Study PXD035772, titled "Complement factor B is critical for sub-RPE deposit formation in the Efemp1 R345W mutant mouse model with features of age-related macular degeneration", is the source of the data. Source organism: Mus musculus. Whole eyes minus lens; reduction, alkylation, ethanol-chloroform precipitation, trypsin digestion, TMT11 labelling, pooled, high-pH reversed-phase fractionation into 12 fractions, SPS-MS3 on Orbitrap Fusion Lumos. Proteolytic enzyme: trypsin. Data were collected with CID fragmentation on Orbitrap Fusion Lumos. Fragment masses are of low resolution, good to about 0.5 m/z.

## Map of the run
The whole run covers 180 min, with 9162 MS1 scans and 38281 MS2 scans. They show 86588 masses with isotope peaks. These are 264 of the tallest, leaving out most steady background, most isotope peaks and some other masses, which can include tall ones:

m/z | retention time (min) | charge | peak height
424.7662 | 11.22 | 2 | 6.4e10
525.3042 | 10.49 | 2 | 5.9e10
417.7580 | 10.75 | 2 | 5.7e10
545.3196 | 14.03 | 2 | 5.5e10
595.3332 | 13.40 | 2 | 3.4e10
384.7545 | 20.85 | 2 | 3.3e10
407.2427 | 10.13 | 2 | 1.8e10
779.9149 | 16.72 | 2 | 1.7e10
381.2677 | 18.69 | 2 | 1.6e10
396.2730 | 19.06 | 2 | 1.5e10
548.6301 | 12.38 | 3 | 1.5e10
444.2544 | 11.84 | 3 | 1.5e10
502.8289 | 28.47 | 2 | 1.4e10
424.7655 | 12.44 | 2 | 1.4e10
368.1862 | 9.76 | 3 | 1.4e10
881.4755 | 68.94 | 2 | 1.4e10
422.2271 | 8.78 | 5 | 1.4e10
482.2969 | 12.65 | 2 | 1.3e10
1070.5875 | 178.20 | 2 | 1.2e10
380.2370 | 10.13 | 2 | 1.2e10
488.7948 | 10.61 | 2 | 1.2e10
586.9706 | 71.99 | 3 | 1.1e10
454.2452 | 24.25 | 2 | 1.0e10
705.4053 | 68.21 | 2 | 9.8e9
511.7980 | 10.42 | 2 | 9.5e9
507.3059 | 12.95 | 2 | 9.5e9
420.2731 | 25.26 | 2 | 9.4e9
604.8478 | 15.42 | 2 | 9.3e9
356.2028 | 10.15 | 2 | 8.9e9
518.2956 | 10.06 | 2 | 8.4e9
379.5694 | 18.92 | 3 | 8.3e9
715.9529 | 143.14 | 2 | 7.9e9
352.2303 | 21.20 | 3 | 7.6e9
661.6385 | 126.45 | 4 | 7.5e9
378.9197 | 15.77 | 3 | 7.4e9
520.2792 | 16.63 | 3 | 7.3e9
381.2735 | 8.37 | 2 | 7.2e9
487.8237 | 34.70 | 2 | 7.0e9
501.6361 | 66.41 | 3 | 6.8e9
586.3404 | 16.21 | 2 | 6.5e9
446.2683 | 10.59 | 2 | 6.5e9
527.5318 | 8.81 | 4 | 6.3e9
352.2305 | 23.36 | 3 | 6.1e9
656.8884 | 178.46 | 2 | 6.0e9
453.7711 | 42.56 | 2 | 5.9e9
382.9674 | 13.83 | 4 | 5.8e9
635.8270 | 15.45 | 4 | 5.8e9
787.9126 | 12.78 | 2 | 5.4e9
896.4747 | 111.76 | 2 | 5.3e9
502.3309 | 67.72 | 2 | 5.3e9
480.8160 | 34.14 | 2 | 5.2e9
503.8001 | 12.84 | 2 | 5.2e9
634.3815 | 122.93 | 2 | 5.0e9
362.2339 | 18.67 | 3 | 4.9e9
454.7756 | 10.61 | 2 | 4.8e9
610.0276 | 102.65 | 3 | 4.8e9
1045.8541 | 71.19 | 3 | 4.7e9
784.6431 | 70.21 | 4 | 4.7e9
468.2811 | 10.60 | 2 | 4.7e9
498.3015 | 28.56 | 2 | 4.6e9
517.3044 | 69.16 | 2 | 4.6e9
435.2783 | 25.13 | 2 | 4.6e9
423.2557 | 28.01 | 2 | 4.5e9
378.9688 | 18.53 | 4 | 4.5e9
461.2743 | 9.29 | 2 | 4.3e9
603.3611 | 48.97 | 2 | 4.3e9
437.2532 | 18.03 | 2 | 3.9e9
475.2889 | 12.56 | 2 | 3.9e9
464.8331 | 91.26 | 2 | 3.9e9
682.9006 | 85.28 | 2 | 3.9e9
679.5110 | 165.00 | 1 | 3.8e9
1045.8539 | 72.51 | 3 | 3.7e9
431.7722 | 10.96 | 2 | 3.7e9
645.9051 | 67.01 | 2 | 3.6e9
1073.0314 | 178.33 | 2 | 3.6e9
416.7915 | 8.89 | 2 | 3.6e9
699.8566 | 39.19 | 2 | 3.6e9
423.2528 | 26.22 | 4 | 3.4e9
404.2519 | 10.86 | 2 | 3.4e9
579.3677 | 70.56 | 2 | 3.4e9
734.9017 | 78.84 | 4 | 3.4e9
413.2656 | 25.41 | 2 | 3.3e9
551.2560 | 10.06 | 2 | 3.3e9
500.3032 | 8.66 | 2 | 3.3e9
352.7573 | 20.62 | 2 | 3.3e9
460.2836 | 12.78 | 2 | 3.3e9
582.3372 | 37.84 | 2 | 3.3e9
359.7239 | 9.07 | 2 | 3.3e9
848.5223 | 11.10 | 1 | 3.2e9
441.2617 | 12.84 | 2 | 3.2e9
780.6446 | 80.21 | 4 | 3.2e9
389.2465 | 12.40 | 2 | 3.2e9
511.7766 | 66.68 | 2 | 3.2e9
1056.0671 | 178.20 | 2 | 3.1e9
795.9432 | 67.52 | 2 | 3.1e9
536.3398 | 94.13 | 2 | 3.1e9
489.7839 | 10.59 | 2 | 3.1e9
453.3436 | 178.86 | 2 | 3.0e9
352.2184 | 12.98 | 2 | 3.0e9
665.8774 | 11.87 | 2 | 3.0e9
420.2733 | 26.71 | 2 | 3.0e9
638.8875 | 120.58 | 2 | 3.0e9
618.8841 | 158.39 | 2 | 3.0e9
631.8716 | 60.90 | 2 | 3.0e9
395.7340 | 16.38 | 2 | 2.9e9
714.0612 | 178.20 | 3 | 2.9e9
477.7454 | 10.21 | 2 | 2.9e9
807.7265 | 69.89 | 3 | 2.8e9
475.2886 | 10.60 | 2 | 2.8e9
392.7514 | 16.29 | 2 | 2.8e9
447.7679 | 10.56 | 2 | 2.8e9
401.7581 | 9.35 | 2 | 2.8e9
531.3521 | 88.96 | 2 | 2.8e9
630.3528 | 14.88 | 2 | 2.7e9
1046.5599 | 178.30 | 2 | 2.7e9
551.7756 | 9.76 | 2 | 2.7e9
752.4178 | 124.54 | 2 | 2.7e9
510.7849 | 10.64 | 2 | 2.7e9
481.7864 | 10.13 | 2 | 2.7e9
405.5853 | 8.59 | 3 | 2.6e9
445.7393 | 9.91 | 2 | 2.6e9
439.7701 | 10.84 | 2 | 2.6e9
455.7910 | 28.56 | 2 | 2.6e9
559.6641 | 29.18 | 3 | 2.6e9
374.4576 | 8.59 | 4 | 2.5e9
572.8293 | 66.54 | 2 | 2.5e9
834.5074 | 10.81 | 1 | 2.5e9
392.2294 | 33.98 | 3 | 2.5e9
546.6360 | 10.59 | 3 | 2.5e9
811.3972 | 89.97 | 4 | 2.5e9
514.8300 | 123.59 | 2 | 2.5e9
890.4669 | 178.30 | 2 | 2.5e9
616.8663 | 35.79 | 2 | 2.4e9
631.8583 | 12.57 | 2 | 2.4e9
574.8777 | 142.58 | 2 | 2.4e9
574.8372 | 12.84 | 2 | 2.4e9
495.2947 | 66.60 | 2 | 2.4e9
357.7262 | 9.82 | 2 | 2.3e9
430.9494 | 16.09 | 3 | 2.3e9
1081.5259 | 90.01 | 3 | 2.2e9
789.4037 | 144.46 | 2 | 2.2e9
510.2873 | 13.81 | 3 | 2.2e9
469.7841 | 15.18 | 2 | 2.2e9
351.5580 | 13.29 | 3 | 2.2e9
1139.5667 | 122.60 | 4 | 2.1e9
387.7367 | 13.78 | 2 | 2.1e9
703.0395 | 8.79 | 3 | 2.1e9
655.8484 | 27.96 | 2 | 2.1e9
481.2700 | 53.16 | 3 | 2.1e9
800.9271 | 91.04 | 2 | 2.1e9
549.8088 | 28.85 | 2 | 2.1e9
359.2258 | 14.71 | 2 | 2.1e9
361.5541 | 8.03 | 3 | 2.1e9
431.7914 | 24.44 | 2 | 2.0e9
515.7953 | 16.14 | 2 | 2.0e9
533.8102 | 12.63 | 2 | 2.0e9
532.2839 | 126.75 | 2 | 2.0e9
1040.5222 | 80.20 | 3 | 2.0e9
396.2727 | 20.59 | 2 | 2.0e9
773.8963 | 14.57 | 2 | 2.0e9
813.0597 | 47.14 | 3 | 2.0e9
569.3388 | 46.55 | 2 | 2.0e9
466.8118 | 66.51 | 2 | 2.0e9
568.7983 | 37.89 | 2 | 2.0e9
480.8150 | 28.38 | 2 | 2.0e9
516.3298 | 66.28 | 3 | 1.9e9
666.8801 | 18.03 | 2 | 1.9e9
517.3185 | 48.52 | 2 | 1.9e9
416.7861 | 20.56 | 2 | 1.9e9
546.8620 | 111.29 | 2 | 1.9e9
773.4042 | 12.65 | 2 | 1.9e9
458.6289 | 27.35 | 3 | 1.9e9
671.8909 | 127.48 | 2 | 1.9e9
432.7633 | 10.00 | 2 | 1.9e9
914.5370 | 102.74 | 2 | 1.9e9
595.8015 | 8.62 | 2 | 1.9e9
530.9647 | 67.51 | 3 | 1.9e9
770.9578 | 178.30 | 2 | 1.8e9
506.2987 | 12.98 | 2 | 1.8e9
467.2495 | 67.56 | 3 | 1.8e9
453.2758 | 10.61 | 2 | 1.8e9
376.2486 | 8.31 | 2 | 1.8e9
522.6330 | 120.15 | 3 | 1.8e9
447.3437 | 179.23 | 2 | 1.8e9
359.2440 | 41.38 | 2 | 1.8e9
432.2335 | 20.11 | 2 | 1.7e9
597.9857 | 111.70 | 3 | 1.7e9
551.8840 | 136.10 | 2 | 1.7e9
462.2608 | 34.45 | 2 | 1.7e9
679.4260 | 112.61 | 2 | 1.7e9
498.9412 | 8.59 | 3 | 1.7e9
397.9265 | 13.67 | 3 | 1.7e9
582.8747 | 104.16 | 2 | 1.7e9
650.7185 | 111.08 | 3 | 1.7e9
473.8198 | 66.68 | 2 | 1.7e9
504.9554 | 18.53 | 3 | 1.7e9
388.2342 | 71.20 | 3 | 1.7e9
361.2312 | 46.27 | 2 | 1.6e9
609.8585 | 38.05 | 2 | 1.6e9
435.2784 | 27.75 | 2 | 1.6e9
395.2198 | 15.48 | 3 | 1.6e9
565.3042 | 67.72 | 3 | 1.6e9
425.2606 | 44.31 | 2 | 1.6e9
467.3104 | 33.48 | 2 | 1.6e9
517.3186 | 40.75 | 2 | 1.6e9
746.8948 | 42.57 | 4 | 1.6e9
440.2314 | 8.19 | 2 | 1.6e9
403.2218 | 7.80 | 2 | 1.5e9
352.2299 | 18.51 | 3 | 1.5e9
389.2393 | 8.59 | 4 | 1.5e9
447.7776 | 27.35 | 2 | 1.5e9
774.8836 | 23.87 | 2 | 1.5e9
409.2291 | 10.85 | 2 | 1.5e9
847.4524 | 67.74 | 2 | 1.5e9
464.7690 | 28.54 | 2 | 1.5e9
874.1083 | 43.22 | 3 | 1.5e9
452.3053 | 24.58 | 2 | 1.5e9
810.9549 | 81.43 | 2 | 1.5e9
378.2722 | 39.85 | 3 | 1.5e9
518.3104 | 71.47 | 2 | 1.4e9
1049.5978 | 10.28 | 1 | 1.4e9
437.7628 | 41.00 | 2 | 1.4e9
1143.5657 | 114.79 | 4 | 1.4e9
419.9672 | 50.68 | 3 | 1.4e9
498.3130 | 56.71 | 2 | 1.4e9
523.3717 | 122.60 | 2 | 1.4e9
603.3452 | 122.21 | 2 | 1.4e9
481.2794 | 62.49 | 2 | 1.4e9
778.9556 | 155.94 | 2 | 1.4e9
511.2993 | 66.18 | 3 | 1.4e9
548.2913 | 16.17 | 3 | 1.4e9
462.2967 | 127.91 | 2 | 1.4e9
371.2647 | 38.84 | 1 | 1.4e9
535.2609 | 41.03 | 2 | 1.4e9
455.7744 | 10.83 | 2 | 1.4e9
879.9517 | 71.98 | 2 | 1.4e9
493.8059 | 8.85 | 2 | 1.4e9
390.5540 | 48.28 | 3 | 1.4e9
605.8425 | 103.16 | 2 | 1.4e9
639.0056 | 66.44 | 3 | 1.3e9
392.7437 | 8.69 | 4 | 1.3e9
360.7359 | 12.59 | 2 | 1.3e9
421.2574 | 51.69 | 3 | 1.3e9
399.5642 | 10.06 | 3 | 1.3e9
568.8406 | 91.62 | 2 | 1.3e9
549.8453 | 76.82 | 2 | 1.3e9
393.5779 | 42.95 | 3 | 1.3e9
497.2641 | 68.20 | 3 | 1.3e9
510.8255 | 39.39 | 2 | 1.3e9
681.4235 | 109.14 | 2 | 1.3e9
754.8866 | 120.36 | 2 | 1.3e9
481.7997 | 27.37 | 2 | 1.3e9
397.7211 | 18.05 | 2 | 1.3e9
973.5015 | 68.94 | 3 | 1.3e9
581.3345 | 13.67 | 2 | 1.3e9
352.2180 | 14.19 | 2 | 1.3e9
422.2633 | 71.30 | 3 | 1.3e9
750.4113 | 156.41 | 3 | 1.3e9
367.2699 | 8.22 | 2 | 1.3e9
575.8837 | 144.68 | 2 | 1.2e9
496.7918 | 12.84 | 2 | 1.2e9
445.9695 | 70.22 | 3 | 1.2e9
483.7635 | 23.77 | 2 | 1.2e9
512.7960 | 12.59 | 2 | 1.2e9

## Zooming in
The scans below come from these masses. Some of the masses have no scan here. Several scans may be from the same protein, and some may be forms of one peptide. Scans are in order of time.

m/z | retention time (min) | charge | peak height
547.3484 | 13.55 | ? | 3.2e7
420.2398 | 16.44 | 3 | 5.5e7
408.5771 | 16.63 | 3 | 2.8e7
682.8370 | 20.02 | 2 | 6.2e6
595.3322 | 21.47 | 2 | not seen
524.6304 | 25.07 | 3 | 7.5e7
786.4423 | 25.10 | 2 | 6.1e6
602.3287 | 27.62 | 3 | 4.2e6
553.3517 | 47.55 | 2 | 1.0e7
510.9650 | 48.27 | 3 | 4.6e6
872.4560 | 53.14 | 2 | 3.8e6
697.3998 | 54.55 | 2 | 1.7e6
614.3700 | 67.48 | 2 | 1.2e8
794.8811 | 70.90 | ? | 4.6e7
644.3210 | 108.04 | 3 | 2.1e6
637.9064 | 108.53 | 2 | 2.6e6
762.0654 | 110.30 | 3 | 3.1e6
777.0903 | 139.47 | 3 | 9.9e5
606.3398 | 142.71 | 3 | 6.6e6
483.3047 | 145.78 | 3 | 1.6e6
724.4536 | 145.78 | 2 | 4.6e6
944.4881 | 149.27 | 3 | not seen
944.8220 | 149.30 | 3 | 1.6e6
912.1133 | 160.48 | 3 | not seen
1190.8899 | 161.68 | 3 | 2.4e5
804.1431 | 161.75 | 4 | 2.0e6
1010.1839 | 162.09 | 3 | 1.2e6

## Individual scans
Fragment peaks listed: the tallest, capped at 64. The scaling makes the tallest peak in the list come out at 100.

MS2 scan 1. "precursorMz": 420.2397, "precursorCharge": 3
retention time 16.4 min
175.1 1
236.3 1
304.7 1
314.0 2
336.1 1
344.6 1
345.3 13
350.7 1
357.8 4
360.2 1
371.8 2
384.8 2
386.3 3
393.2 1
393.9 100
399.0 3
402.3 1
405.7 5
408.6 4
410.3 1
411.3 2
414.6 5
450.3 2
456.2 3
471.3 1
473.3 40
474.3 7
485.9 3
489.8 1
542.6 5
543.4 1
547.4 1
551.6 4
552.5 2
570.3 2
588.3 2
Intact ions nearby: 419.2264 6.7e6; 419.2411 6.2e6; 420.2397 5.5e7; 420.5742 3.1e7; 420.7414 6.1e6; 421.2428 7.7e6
Shortlist:
1) (tmt)-RSPTN(deam)LANR - moderate
Assignments: 345.3 is y6++ | 386.3 is b1 | 393.9 is y7++ or b5++ | 450.3 is b6++ | 473.3 is y4 or b2 | 485.9 is b7++

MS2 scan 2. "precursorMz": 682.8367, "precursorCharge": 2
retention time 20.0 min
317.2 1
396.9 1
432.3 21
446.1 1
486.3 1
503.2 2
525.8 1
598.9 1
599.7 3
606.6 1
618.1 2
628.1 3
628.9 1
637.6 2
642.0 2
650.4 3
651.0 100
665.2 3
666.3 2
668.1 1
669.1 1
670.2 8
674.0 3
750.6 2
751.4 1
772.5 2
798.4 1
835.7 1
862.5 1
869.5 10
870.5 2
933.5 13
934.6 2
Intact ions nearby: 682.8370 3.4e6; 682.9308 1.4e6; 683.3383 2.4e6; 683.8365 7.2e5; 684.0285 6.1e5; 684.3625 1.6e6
Shortlist:
1) (tmt)-SDPVSM(ox)PGSSR - very high
Assignments: 432.3 is b2 | 650.4 is y6 | 674.0 is precursor-H2O++ | 933.5 is y9 | 934.6 is y9 isotope

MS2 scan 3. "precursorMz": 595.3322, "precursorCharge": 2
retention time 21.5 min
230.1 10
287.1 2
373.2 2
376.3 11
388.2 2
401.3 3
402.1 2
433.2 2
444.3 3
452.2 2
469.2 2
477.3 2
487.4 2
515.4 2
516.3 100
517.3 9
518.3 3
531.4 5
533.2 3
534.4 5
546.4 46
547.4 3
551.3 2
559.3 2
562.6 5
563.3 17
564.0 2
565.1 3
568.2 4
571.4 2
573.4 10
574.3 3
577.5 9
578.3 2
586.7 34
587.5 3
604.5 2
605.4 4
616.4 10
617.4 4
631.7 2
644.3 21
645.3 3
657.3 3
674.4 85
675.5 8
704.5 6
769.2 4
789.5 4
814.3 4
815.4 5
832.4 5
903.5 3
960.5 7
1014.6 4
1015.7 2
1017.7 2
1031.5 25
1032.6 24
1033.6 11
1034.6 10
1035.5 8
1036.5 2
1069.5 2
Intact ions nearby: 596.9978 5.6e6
Shortlist:
1) (tmt)-M(ox)PVTQNVR - low
Assignments: 388.2 is y3 | 516.3 is y4 | 517.3 is y4 isotope | 573.4 is b3 | 574.3 is b3 isotope | 586.7 is precursor-H2O++ | 674.4 is b4 | 675.5 is b4 isotope

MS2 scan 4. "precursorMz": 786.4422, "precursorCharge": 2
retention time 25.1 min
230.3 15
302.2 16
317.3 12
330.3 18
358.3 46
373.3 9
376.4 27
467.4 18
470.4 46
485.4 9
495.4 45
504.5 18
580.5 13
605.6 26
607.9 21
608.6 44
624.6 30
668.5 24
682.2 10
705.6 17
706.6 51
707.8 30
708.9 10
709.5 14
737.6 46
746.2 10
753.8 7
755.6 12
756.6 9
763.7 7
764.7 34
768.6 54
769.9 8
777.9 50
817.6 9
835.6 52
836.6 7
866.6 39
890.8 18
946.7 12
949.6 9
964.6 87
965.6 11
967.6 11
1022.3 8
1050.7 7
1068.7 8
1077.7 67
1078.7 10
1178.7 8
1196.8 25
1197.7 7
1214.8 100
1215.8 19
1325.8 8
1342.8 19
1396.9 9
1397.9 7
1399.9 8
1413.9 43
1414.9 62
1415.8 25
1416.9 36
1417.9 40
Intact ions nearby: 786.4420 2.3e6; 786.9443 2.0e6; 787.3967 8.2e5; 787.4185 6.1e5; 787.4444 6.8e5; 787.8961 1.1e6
Shortlist:
1) (tmt)-QHLEETTQK(tmt) - very high
Assignments: 330.3 is a1 | 358.3 is b1 | 376.4 is y1 | 467.4 is a2 | 495.4 is b2 | 504.5 is y2 | 580.5 is a3 | 605.6 is y3 | 607.9 is y8++ | 608.6 is b3 | 706.6 is y4 | 709.5 is a4 | 737.6 is b4 | 777.9 is precursor-H2O++ | 817.6 is y5-H2O | 835.6 is y5 | 836.6 is y5 isotope | 866.6 is b5 | 946.7 is y6-H2O | 949.6 is b6-H2O | 964.6 is y6 | 965.6 is y6 isotope | 967.6 is b6 | 1050.7 is b7-H2O | 1068.7 is b7 | 1077.7 is y7 | 1078.7 is y7 isotope | 1178.7 is b8-H2O | 1196.8 is b8 | 1214.8 is y8 | 1215.8 is y8 isotope

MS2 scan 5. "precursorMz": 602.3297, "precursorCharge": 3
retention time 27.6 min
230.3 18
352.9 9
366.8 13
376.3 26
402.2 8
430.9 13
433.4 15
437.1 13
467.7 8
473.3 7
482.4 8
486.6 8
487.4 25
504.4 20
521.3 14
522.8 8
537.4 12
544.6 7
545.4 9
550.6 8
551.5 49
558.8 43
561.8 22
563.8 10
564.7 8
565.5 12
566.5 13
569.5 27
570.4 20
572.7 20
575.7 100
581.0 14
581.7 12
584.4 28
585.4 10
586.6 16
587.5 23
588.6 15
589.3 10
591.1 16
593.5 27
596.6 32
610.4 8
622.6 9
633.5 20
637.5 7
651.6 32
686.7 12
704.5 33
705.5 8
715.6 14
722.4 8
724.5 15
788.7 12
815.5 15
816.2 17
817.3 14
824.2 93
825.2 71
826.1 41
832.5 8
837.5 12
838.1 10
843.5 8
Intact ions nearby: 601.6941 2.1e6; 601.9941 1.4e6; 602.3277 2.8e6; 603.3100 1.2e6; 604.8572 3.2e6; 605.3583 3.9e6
Shortlist:
1) (tmt)-GRC(cam)EQLQAEQK(tmt) - very high
Assignments: 366.8 is b4++ | 376.3 is y1 | 430.9 is b5++ | 473.3 is y6++ | 487.4 is b6++ or y2-NH3 | 504.4 is y2 | 537.4 is y7++ | 551.5 is b7++ | 596.6 is precursor-H2O+++ | 633.5 is y3 | 651.6 is b9++ | 704.5 is y4 | 705.5 is y4 isotope | 715.6 is b10++ | 832.5 is y5 | 843.5 is b5-NH3

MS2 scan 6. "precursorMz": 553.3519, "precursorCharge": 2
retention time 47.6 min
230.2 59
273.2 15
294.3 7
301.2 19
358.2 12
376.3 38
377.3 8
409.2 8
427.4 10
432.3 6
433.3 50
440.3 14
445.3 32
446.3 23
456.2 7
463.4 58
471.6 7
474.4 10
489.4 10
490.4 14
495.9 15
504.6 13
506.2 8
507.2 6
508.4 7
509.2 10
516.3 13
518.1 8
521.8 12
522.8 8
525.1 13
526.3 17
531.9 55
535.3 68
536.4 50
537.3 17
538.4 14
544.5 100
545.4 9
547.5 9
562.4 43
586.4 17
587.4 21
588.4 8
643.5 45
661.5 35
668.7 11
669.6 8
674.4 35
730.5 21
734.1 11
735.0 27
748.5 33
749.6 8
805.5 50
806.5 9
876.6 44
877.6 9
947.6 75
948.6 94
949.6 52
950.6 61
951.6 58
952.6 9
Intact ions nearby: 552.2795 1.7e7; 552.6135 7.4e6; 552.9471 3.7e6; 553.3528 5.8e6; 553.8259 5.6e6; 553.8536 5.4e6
Shortlist:
1) (tmt)-AGSVVSK(tmt) - very high
Assignments: 273.2 is a1 | 301.2 is b1 | 358.2 is b2 | 376.3 is y1 | 377.3 is y1 isotope | 445.3 is b3 | 463.4 is y2 | 516.3 is a4 | 526.3 is b4-H2O | 562.4 is y3 | 643.5 is b5 | 661.5 is y4 | 730.5 is b6 | 748.5 is y5 | 749.6 is y5 isotope | 805.5 is y6 | 806.5 is y6 isotope

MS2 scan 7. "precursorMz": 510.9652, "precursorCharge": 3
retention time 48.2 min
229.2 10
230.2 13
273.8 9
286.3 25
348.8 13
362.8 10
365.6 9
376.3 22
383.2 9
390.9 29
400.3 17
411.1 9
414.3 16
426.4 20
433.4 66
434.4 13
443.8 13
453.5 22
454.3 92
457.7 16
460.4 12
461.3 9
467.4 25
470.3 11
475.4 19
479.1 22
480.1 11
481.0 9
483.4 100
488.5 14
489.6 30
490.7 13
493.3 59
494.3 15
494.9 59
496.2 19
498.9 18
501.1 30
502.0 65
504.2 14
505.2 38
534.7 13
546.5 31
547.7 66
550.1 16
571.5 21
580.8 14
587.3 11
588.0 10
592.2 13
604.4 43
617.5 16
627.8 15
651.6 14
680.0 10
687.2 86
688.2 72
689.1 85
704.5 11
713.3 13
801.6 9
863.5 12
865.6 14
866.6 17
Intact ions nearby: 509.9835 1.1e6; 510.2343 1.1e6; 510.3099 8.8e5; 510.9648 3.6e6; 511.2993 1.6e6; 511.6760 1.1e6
Shortlist:
1) (tmt)-C(cam)RPSPSALGK(tmt) - very high
Assignments: 273.8 is b2++ or y3++ | 376.3 is y1 | 414.3 is b5++ | 433.4 is y2 | 434.4 is y2 isotope | 457.7 is b6++ | 493.3 is y8++ or b7++ | 505.2 is precursor-H2O+++ | 546.5 is y3 | 550.1 is b8++ | 571.5 is y9++ | 617.5 is y4 | 704.5 is y5 | 801.6 is y6

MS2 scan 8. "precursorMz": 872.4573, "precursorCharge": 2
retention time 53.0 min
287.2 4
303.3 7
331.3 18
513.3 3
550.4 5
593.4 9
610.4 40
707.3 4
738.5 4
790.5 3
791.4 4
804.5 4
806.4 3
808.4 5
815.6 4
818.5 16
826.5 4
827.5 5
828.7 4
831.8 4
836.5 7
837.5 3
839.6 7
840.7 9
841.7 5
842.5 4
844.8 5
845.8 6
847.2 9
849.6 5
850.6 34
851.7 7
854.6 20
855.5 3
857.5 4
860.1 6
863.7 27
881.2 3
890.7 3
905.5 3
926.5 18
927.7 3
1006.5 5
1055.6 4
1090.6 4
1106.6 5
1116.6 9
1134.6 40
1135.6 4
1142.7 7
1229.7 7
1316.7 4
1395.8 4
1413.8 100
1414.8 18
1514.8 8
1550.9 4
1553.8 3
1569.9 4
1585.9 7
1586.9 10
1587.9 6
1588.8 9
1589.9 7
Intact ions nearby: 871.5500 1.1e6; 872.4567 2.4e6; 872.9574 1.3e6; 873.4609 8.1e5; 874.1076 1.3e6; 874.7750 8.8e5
Shortlist:
1) (tmt)-TPSSSESTQPPGLAR - very high
Assignments: 303.3 is a1 | 331.3 is b1 | 513.3 is y5 | 593.4 is y6-NH3 | 610.4 is y6 | 738.5 is y7 | 790.5 is a6 | 818.5 is b6 | 839.6 is y8 | 863.7 is precursor-H2O++ | 905.5 is b7 | 926.5 is y9 | 927.7 is y9 isotope | 1006.5 is b8 | 1055.6 is y10 | 1106.6 is a9 | 1116.6 is b9-H2O | 1134.6 is b9 | 1135.6 is b9 isotope | 1142.7 is y11 | 1229.7 is y12 | 1316.7 is y13 | 1395.8 is y14-H2O | 1413.8 is y14 | 1414.8 is y14 isotope | 1569.9 is b14

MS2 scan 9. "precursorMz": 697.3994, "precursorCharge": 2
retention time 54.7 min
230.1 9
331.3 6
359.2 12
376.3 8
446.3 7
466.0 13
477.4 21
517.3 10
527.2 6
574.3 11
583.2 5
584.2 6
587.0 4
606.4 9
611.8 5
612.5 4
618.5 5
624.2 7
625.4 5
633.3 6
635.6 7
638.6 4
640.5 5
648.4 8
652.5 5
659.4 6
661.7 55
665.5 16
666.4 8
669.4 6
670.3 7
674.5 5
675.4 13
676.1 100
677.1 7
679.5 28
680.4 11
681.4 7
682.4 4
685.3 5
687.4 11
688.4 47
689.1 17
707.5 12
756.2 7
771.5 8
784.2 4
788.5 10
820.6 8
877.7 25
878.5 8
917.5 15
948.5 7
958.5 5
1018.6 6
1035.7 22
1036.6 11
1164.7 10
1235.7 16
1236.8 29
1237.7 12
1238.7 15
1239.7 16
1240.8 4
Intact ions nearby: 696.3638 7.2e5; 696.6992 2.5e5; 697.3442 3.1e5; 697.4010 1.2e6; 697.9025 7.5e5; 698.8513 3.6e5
Shortlist:
1) (tmt)-ESAGLTETK(tmt) - very high
Assignments: 331.3 is a1 | 359.2 is b1 | 376.3 is y1 | 446.3 is b2 | 466.0 is y7-H2O++ | 477.4 is y2 | 517.3 is b3 | 574.3 is b4 | 606.4 is y3 | 659.4 is a5 | 669.4 is b5-H2O | 687.4 is b5 | 688.4 is precursor-H2O++ | 707.5 is y4 | 788.5 is b6 | 820.6 is y5 | 917.5 is b7 | 948.5 is y7 | 1035.7 is y8 | 1036.6 is y8 isotope

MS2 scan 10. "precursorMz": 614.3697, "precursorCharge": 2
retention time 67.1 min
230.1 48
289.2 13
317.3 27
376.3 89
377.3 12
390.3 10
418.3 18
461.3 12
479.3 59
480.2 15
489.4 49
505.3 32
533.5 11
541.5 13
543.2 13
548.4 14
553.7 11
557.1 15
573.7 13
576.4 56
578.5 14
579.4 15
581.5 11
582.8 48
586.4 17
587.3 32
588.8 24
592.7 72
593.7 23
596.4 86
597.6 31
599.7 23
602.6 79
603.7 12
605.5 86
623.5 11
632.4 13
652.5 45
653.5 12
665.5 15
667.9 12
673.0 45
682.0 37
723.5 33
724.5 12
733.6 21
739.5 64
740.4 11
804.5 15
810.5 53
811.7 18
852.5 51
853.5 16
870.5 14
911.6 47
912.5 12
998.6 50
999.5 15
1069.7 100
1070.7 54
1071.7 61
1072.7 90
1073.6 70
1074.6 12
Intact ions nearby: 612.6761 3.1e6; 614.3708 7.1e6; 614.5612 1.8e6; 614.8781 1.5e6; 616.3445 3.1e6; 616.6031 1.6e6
Shortlist:
1) (tmt)-STSAYLK(tmt) - very high
Assignments: 289.2 is a1 | 317.3 is b1 | 376.3 is y1 | 377.3 is y1 isotope | 390.3 is a2 | 418.3 is b2 | 489.4 is y2 | 505.3 is b3 | 548.4 is a4 | 576.4 is b4 | 605.5 is precursor-H2O++ | 652.5 is y3 | 653.5 is y3 isotope | 723.5 is y4 | 724.5 is y4 isotope | 739.5 is b5 | 740.4 is b5 isotope | 810.5 is y5 | 811.7 is y5 isotope | 852.5 is b6 | 853.5 is b6 isotope | 911.6 is y6 | 912.5 is y6 isotope

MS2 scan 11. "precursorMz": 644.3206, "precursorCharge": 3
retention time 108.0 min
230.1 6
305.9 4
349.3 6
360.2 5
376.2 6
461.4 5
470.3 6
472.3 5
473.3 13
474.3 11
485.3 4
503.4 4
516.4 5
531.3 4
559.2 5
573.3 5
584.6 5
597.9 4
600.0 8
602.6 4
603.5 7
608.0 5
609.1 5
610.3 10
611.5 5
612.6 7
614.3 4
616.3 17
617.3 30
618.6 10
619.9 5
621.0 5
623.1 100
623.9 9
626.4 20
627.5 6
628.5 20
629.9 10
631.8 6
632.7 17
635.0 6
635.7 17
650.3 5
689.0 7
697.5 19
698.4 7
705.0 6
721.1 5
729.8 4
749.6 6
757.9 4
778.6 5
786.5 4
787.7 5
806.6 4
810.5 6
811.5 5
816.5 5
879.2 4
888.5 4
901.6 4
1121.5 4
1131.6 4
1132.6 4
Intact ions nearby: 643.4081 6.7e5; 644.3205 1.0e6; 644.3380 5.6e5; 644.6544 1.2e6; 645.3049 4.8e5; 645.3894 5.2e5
Shortlist:
1) (tmt)-DASM(ox)LNDELSHINAR - very high
Assignments: 360.2 is y3 | 470.3 is y8++ | 473.3 is y4 | 485.3 is b3-H2O | 503.4 is b3 | 610.3 is y5 | 617.3 is b9++ | 650.3 is b4 | 697.5 is y6 | 698.4 is y6 isotope | 786.5 is b12++ | 810.5 is y7 | 879.2 is b14++ | 1121.5 is b8

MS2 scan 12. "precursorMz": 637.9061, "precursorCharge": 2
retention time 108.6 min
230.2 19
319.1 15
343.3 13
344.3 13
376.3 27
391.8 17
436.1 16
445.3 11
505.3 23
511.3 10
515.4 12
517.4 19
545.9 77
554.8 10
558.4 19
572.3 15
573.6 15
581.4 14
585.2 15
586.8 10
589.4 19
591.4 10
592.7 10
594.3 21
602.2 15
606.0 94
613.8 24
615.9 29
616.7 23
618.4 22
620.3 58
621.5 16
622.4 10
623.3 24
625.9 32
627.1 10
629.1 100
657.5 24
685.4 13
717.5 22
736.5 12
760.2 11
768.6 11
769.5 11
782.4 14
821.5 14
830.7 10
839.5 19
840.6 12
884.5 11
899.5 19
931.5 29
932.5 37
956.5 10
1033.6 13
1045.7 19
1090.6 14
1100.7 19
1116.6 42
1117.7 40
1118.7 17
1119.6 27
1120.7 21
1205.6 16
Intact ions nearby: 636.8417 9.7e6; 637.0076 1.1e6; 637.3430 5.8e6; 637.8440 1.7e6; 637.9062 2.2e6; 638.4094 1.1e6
Shortlist:
1) (tmt)-NTLVLEK(tmt) - very high
Assignments: 344.3 is b1 | 376.3 is y1 | 445.3 is b2 | 505.3 is y2 | 558.4 is b3 | 618.4 is y3 | 629.1 is precursor-H2O++ | 657.5 is b4 | 717.5 is y4 | 830.7 is y5 | 899.5 is b6 | 931.5 is y6

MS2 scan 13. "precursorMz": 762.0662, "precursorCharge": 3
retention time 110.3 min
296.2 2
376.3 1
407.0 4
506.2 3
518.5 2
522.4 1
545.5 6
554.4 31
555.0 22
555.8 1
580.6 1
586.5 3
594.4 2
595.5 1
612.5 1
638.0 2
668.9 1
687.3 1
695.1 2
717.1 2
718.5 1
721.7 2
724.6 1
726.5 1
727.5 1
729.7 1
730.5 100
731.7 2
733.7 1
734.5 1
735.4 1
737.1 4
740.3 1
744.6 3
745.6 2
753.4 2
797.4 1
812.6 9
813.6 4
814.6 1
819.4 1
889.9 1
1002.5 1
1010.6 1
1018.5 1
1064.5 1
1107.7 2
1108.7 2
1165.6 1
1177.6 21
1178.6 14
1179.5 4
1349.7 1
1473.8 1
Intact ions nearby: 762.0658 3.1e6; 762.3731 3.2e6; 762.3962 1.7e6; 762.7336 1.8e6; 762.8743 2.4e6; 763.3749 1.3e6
Shortlist:
1) (tmt)-GGYSPQEGGDPPTPEPLK(tmt) - very high
Assignments: 407.0 is y5++ | 554.4 is y8++ | 586.5 is y3 | 594.4 is b4 | 638.0 is b11++ | 737.1 is b13++ | 812.6 is y5 | 813.6 is y5 isotope | 1107.7 is y8 | 1108.7 is y8 isotope | 1177.6 is b10 | 1178.6 is b10 isotope

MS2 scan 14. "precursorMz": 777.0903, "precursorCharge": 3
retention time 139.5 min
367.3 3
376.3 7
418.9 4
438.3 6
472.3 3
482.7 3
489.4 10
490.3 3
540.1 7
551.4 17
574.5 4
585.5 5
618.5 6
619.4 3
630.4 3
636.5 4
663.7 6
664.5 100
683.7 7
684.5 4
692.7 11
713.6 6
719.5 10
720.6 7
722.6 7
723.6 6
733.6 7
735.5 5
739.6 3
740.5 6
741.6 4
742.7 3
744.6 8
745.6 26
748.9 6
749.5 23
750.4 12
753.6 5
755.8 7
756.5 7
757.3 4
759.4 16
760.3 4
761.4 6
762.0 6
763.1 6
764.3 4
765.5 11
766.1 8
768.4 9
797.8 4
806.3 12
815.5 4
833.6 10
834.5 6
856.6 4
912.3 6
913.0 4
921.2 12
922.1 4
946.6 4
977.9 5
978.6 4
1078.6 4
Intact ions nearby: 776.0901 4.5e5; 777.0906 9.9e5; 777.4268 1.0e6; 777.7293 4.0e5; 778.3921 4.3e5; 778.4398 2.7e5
Shortlist:
1) (tmt)-ELLHNQNSW(diox)LNTELK(tmt) - high
Assignments: 376.3 is y1 | 489.4 is y2 | 490.3 is y2 isotope | 585.5 is b3 | 618.5 is y3 | 692.7 is b9++ | 719.5 is y4 | 722.6 is b4 | 748.9 is b10++ | 806.3 is b11++ | 815.5 is y5-H2O | 833.6 is y5 | 834.5 is y5 isotope | 856.6 is b12++ | 921.2 is b13++ | 1078.6 is b7

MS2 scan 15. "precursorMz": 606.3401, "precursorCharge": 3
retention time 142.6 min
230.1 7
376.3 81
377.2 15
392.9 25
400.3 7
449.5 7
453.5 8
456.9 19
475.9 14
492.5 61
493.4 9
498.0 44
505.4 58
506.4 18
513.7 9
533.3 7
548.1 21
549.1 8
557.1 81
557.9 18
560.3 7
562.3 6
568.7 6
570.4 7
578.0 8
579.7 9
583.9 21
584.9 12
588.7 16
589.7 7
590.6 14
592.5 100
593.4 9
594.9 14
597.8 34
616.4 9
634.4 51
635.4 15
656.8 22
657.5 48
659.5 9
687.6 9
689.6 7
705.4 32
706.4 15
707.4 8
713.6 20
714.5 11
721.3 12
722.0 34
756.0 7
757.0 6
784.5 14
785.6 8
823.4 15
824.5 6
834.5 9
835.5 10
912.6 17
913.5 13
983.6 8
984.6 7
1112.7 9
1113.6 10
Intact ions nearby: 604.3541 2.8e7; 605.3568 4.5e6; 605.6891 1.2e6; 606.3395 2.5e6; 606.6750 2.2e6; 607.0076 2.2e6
Shortlist:
1) (tmt)-VADVVAQAEAEEK(tmt) - very high
Assignments: 376.3 is y1 | 377.2 is y1 isotope | 392.9 is b6++ | 400.3 is b2 | 453.5 is y6++ | 456.9 is b7++ | 492.5 is b8++ | 505.4 is y2 | 506.4 is y2 isotope | 548.1 is b9-H2O++ | 557.1 is b9++ | 592.5 is b10++ | 616.4 is y3-H2O | 634.4 is y3 | 635.4 is y3 isotope | 656.8 is b11++ | 705.4 is y4 | 706.4 is y4 isotope | 713.6 is b5 | 714.5 is b5 isotope | 721.3 is b12++ | 784.5 is b6 | 785.6 is b6 isotope | 834.5 is y5 | 912.6 is b7 | 983.6 is b8 | 1112.7 is b9

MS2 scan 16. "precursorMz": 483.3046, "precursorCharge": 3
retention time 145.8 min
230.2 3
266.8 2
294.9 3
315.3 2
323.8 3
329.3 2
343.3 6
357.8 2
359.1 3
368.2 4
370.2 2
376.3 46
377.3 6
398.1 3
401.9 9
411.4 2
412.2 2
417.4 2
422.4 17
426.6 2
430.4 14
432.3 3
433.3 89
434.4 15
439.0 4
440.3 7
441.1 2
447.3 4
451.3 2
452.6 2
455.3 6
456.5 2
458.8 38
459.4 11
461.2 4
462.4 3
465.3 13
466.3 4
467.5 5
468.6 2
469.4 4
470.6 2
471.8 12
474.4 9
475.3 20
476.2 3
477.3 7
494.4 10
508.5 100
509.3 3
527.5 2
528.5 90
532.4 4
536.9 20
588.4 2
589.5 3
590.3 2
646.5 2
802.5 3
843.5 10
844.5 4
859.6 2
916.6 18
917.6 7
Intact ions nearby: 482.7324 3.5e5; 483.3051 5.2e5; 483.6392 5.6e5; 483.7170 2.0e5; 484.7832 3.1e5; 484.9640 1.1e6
Shortlist:
1) (tmt)-VVVFGAGGVGK(tmt) - very high
Assignments: 323.8 is y5++ | 376.3 is y1 | 377.3 is y1 isotope | 401.9 is b6++ | 430.4 is b7++ | 433.3 is y2 | 434.4 is y2 isotope | 458.8 is b8++ | 508.5 is b9++ | 532.4 is y3 | 536.9 is b10++ | 589.5 is y4 | 590.3 is y4 isotope | 802.5 is b6 | 916.6 is b8 | 917.6 is b8 isotope

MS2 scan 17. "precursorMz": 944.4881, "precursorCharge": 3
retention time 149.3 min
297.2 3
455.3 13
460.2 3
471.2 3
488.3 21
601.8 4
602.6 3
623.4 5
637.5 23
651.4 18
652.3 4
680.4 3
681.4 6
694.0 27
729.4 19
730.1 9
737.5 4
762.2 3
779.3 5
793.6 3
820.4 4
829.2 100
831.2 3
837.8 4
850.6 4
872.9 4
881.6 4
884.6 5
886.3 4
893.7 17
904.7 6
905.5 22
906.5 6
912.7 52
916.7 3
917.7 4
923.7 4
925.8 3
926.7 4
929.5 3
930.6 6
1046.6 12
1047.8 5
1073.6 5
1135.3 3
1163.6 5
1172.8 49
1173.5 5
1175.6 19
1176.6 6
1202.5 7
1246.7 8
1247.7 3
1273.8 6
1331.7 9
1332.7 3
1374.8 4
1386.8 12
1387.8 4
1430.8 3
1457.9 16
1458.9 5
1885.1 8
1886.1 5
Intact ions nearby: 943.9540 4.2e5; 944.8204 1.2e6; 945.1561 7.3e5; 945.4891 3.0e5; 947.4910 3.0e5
Shortlist:
1) (tmt)-GPAPAGGPAPAEALAQAEVPAQYPSER - very high
Assignments: 455.3 is b3 | 488.3 is y4 | 623.4 is b5 | 637.5 is b13++ | 651.4 is y5 | 652.3 is y5 isotope | 680.4 is b6 | 694.0 is b14++ | 729.4 is b15++ | 737.5 is b7 | 779.3 is y6 | 793.6 is b16++ | 829.2 is b17++ | 850.6 is y7 | 884.6 is b18-H2O++ | 893.7 is b18++ | 905.5 is b9 | 929.5 is y8-H2O | 930.6 is y8-NH3 | 1046.6 is y9 | 1047.8 is y9 isotope | 1073.6 is b11 | 1172.8 is b23++ | 1175.6 is y10 | 1176.6 is y10 isotope | 1246.7 is y11 | 1247.7 is y11 isotope | 1273.8 is b13 | 1374.8 is y12 | 1386.8 is b14 | 1387.8 is b14 isotope | 1457.9 is b15 | 1458.9 is b15 isotope | 1885.1 is b19 | 1886.1 is b19 isotope

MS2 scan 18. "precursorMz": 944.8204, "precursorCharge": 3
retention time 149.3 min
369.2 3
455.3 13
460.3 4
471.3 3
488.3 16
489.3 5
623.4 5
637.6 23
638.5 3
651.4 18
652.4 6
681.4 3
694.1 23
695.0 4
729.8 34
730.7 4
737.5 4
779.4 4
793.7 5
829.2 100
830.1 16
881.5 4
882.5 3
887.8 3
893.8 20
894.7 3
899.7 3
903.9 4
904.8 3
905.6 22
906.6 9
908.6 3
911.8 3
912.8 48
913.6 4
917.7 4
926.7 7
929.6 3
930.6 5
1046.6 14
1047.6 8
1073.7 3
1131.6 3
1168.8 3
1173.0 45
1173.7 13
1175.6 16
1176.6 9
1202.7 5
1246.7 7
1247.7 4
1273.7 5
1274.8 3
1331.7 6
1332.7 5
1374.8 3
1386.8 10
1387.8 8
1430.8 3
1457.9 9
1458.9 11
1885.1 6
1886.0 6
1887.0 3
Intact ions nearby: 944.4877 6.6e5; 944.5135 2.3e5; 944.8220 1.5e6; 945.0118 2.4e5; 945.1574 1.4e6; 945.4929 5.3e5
Shortlist:
1) (tmt)-GPAPAGGPAPAEALAQAEVPAQYPSER via the M+1 peak - high
Assignments: 455.3 is b3 | 471.3 is y4-NH3 | 488.3 is y4 | 489.3 is y4 isotope | 623.4 is b5 | 637.6 is b13++ | 651.4 is y5 | 652.4 is y5 isotope | 694.1 is b14++ | 729.8 is b15++ | 737.5 is b7 | 779.4 is y6 | 793.7 is b16++ | 829.2 is b17++ | 893.8 is b18++ | 905.6 is b9 | 906.6 is b9 isotope | 929.6 is y8-H2O | 930.6 is y8-NH3 | 1046.6 is y9 | 1047.6 is y9 isotope | 1073.7 is b11 | 1131.6 is y23-H2O++ | 1173.0 is b23++ | 1175.6 is y10 | 1176.6 is y10 isotope | 1202.7 is b12 | 1246.7 is y11 | 1247.7 is y11 isotope | 1273.7 is b13 | 1274.8 is b13 isotope | 1374.8 is y12 | 1386.8 is b14 | 1387.8 is b14 isotope | 1457.9 is b15 | 1885.1 is b19 | 1886.0 is b19 isotope

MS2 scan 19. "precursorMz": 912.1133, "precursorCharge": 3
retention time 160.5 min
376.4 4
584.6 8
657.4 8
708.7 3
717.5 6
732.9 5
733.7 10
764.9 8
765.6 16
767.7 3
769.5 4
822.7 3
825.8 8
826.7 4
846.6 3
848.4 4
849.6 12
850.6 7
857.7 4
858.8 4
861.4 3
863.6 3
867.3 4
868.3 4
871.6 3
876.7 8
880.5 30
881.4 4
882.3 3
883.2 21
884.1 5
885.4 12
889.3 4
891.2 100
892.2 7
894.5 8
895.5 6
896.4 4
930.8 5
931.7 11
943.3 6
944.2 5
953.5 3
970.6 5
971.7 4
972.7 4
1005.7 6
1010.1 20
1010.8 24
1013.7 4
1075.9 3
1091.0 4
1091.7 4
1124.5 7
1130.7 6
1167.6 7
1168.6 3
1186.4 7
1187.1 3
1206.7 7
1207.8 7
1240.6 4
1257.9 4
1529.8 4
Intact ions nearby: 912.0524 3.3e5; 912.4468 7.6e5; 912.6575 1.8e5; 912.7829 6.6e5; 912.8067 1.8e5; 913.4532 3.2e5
Shortlist:
1) (tmt)-YEVIDIEDGRDDDFNVSM(ox)K(tmt) - high
Assignments: 376.4 is y1 | 764.9 is y11++ | 825.8 is b12++ | 849.6 is b5 | 850.6 is b5 isotope | 883.2 is b13++ | 953.5 is y6-NH3 | 970.6 is y6 | 971.7 is y6 isotope | 1013.7 is b15++ | 1091.7 is b7 | 1206.7 is b8 | 1207.8 is b8 isotope

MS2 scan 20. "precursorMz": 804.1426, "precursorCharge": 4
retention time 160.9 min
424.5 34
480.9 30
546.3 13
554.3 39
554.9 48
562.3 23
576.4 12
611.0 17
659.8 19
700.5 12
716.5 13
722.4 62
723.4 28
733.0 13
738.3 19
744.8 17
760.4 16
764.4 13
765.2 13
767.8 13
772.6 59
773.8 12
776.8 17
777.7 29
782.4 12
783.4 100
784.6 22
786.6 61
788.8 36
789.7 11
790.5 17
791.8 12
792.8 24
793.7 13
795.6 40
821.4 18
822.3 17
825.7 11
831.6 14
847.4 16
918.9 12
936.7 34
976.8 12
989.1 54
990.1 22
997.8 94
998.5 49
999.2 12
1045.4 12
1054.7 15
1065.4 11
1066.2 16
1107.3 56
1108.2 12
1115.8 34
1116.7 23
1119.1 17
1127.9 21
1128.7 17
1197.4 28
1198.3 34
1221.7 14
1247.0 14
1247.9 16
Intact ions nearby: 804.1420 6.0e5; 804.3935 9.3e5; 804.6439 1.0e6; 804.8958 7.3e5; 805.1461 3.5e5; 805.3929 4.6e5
Shortlist:
1) (tmt)-LENNM(ox)LM(ox)LPSVRPEDAGTYVC(cam)TATNR - high
Assignments: 562.3 is y5 | 700.5 is b4 | 722.4 is y6 | 723.4 is y6 isotope | 777.7 is y14++ | 821.4 is y7 | 847.4 is b5 | 997.8 is y18++ | 1115.8 is b18++ | 1127.9 is y20++ | 1197.4 is b19++

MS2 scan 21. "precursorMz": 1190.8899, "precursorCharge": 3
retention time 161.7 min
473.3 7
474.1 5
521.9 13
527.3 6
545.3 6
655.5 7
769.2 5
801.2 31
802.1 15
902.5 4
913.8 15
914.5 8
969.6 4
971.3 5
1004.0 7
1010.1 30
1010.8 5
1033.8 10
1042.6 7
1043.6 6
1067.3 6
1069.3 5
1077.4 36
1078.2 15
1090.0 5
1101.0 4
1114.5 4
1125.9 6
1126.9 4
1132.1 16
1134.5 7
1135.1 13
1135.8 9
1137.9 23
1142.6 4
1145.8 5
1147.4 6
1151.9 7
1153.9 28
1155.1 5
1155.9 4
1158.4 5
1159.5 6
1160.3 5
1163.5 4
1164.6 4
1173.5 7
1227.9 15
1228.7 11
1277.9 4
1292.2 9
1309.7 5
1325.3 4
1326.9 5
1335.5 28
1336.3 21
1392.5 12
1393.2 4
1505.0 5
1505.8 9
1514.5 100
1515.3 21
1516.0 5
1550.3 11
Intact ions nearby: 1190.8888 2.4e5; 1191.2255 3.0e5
Shortlist:
1) (ac)-AGSDTAPFLSQADDPDDGPAPGHPGLPGPM(ox)GNPK(tmt) - high
Assignments: 473.3 is y2 | 521.9 is y8++ | 527.3 is b6-H2O | 545.3 is b6 | 655.5 is y11++ | 801.2 is y14++ | 902.5 is b9 | 913.8 is y17++ | 1042.6 is y8 | 1043.6 is y8 isotope | 1077.4 is y20++ | 1227.9 is y23++ | 1309.7 is y11 | 1335.5 is y25++

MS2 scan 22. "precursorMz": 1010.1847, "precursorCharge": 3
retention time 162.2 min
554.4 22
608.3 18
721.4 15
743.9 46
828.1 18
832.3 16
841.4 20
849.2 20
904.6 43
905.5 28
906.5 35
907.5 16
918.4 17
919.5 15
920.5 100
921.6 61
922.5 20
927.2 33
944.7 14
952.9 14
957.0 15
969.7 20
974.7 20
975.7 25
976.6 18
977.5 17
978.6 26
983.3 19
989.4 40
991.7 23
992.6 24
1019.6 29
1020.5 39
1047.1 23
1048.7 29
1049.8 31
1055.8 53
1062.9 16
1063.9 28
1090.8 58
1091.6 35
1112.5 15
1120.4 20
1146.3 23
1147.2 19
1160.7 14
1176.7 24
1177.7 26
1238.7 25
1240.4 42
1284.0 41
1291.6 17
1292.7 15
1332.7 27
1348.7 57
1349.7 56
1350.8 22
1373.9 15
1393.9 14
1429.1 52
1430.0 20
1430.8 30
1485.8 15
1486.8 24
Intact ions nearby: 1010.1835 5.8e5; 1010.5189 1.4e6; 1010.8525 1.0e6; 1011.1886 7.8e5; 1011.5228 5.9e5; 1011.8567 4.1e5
Shortlist: unknown

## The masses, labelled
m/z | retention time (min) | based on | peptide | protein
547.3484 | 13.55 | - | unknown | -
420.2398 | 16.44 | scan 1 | (tmt)-RSPTN(deam)LANR (uncertain) | Hspg2, if the peptide is right
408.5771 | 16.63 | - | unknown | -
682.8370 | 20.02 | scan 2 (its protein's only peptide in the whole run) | (tmt)-SDPVSM(ox)PGSSR | Bcas3 (rests on one peptide)
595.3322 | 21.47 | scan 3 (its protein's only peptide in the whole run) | (tmt)-M(ox)PVTQNVR (only a guess) | Sin3b, if the peptide is right (rests on one peptide)
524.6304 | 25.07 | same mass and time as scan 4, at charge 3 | (tmt)-QHLEETTQK(tmt) | Tpr
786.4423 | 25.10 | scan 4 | (tmt)-QHLEETTQK(tmt) | Tpr
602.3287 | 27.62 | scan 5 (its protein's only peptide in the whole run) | (tmt)-GRC(cam)EQLQAEQK(tmt) | Tax1bp1 (rests on one peptide)
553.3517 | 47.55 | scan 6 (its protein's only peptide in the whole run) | (tmt)-AGSVVSK(tmt) | Kif1b (rests on one peptide)
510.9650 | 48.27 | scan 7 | (tmt)-C(cam)RPSPSALGK(tmt) | Plcb3
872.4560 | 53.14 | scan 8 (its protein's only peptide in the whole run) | (tmt)-TPSSSESTQPPGLAR | Tbc1d2 (rests on one peptide)
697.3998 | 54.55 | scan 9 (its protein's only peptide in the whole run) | (tmt)-ESAGLTETK(tmt) | Ptpn13 (rests on one peptide)
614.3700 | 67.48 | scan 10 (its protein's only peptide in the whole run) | (tmt)-STSAYLK(tmt) | A1bg (rests on one peptide)
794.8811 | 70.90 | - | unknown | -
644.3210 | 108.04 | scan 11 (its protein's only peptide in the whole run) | (tmt)-DASM(ox)LNDELSHINAR | Traf7 (rests on one peptide)
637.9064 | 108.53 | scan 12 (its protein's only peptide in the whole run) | (tmt)-NTLVLEK(tmt) | Parp14 (rests on one peptide)
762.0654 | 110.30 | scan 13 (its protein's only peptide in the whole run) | (tmt)-GGYSPQEGGDPPTPEPLK(tmt) | Cavin4 (rests on one peptide)
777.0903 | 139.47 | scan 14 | (tmt)-ELLHNQNSW(diox)LNTELK(tmt) | Tpr
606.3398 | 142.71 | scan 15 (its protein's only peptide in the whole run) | (tmt)-VADVVAQAEAEEK(tmt) | Tor4a (rests on one peptide)
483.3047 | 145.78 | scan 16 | (tmt)-VVVFGAGGVGK(tmt) | Diras1
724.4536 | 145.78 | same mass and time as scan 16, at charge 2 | (tmt)-VVVFGAGGVGK(tmt) | Diras1
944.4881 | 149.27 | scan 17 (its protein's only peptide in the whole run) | (tmt)-GPAPAGGPAPAEALAQAEVPAQYPSER | Nisch (rests on one peptide)
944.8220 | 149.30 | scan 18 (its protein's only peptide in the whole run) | (tmt)-GPAPAGGPAPAEALAQAEVPAQYPSER via the M+1 peak | Nisch (rests on one peptide)
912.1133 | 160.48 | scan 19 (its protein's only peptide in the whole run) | (tmt)-YEVIDIEDGRDDDFNVSM(ox)K(tmt) | Arhgef9 (rests on one peptide)
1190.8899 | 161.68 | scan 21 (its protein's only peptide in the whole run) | (ac)-AGSDTAPFLSQADDPDDGPAPGHPGLPGPM(ox)GNPK(tmt) | Spns1 (rests on one peptide)
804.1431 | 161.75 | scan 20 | (tmt)-LENNM(ox)LM(ox)LPSVRPEDAGTYVC(cam)TATNR | Hspg2
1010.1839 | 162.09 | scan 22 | unknown | -

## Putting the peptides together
- Scans 4 and 14: 2 peptides of Nucleoprotein TPR (Tpr, F6ZDS4). These scans cover residues 262-276 and 1185-1193 of its 2431 residues.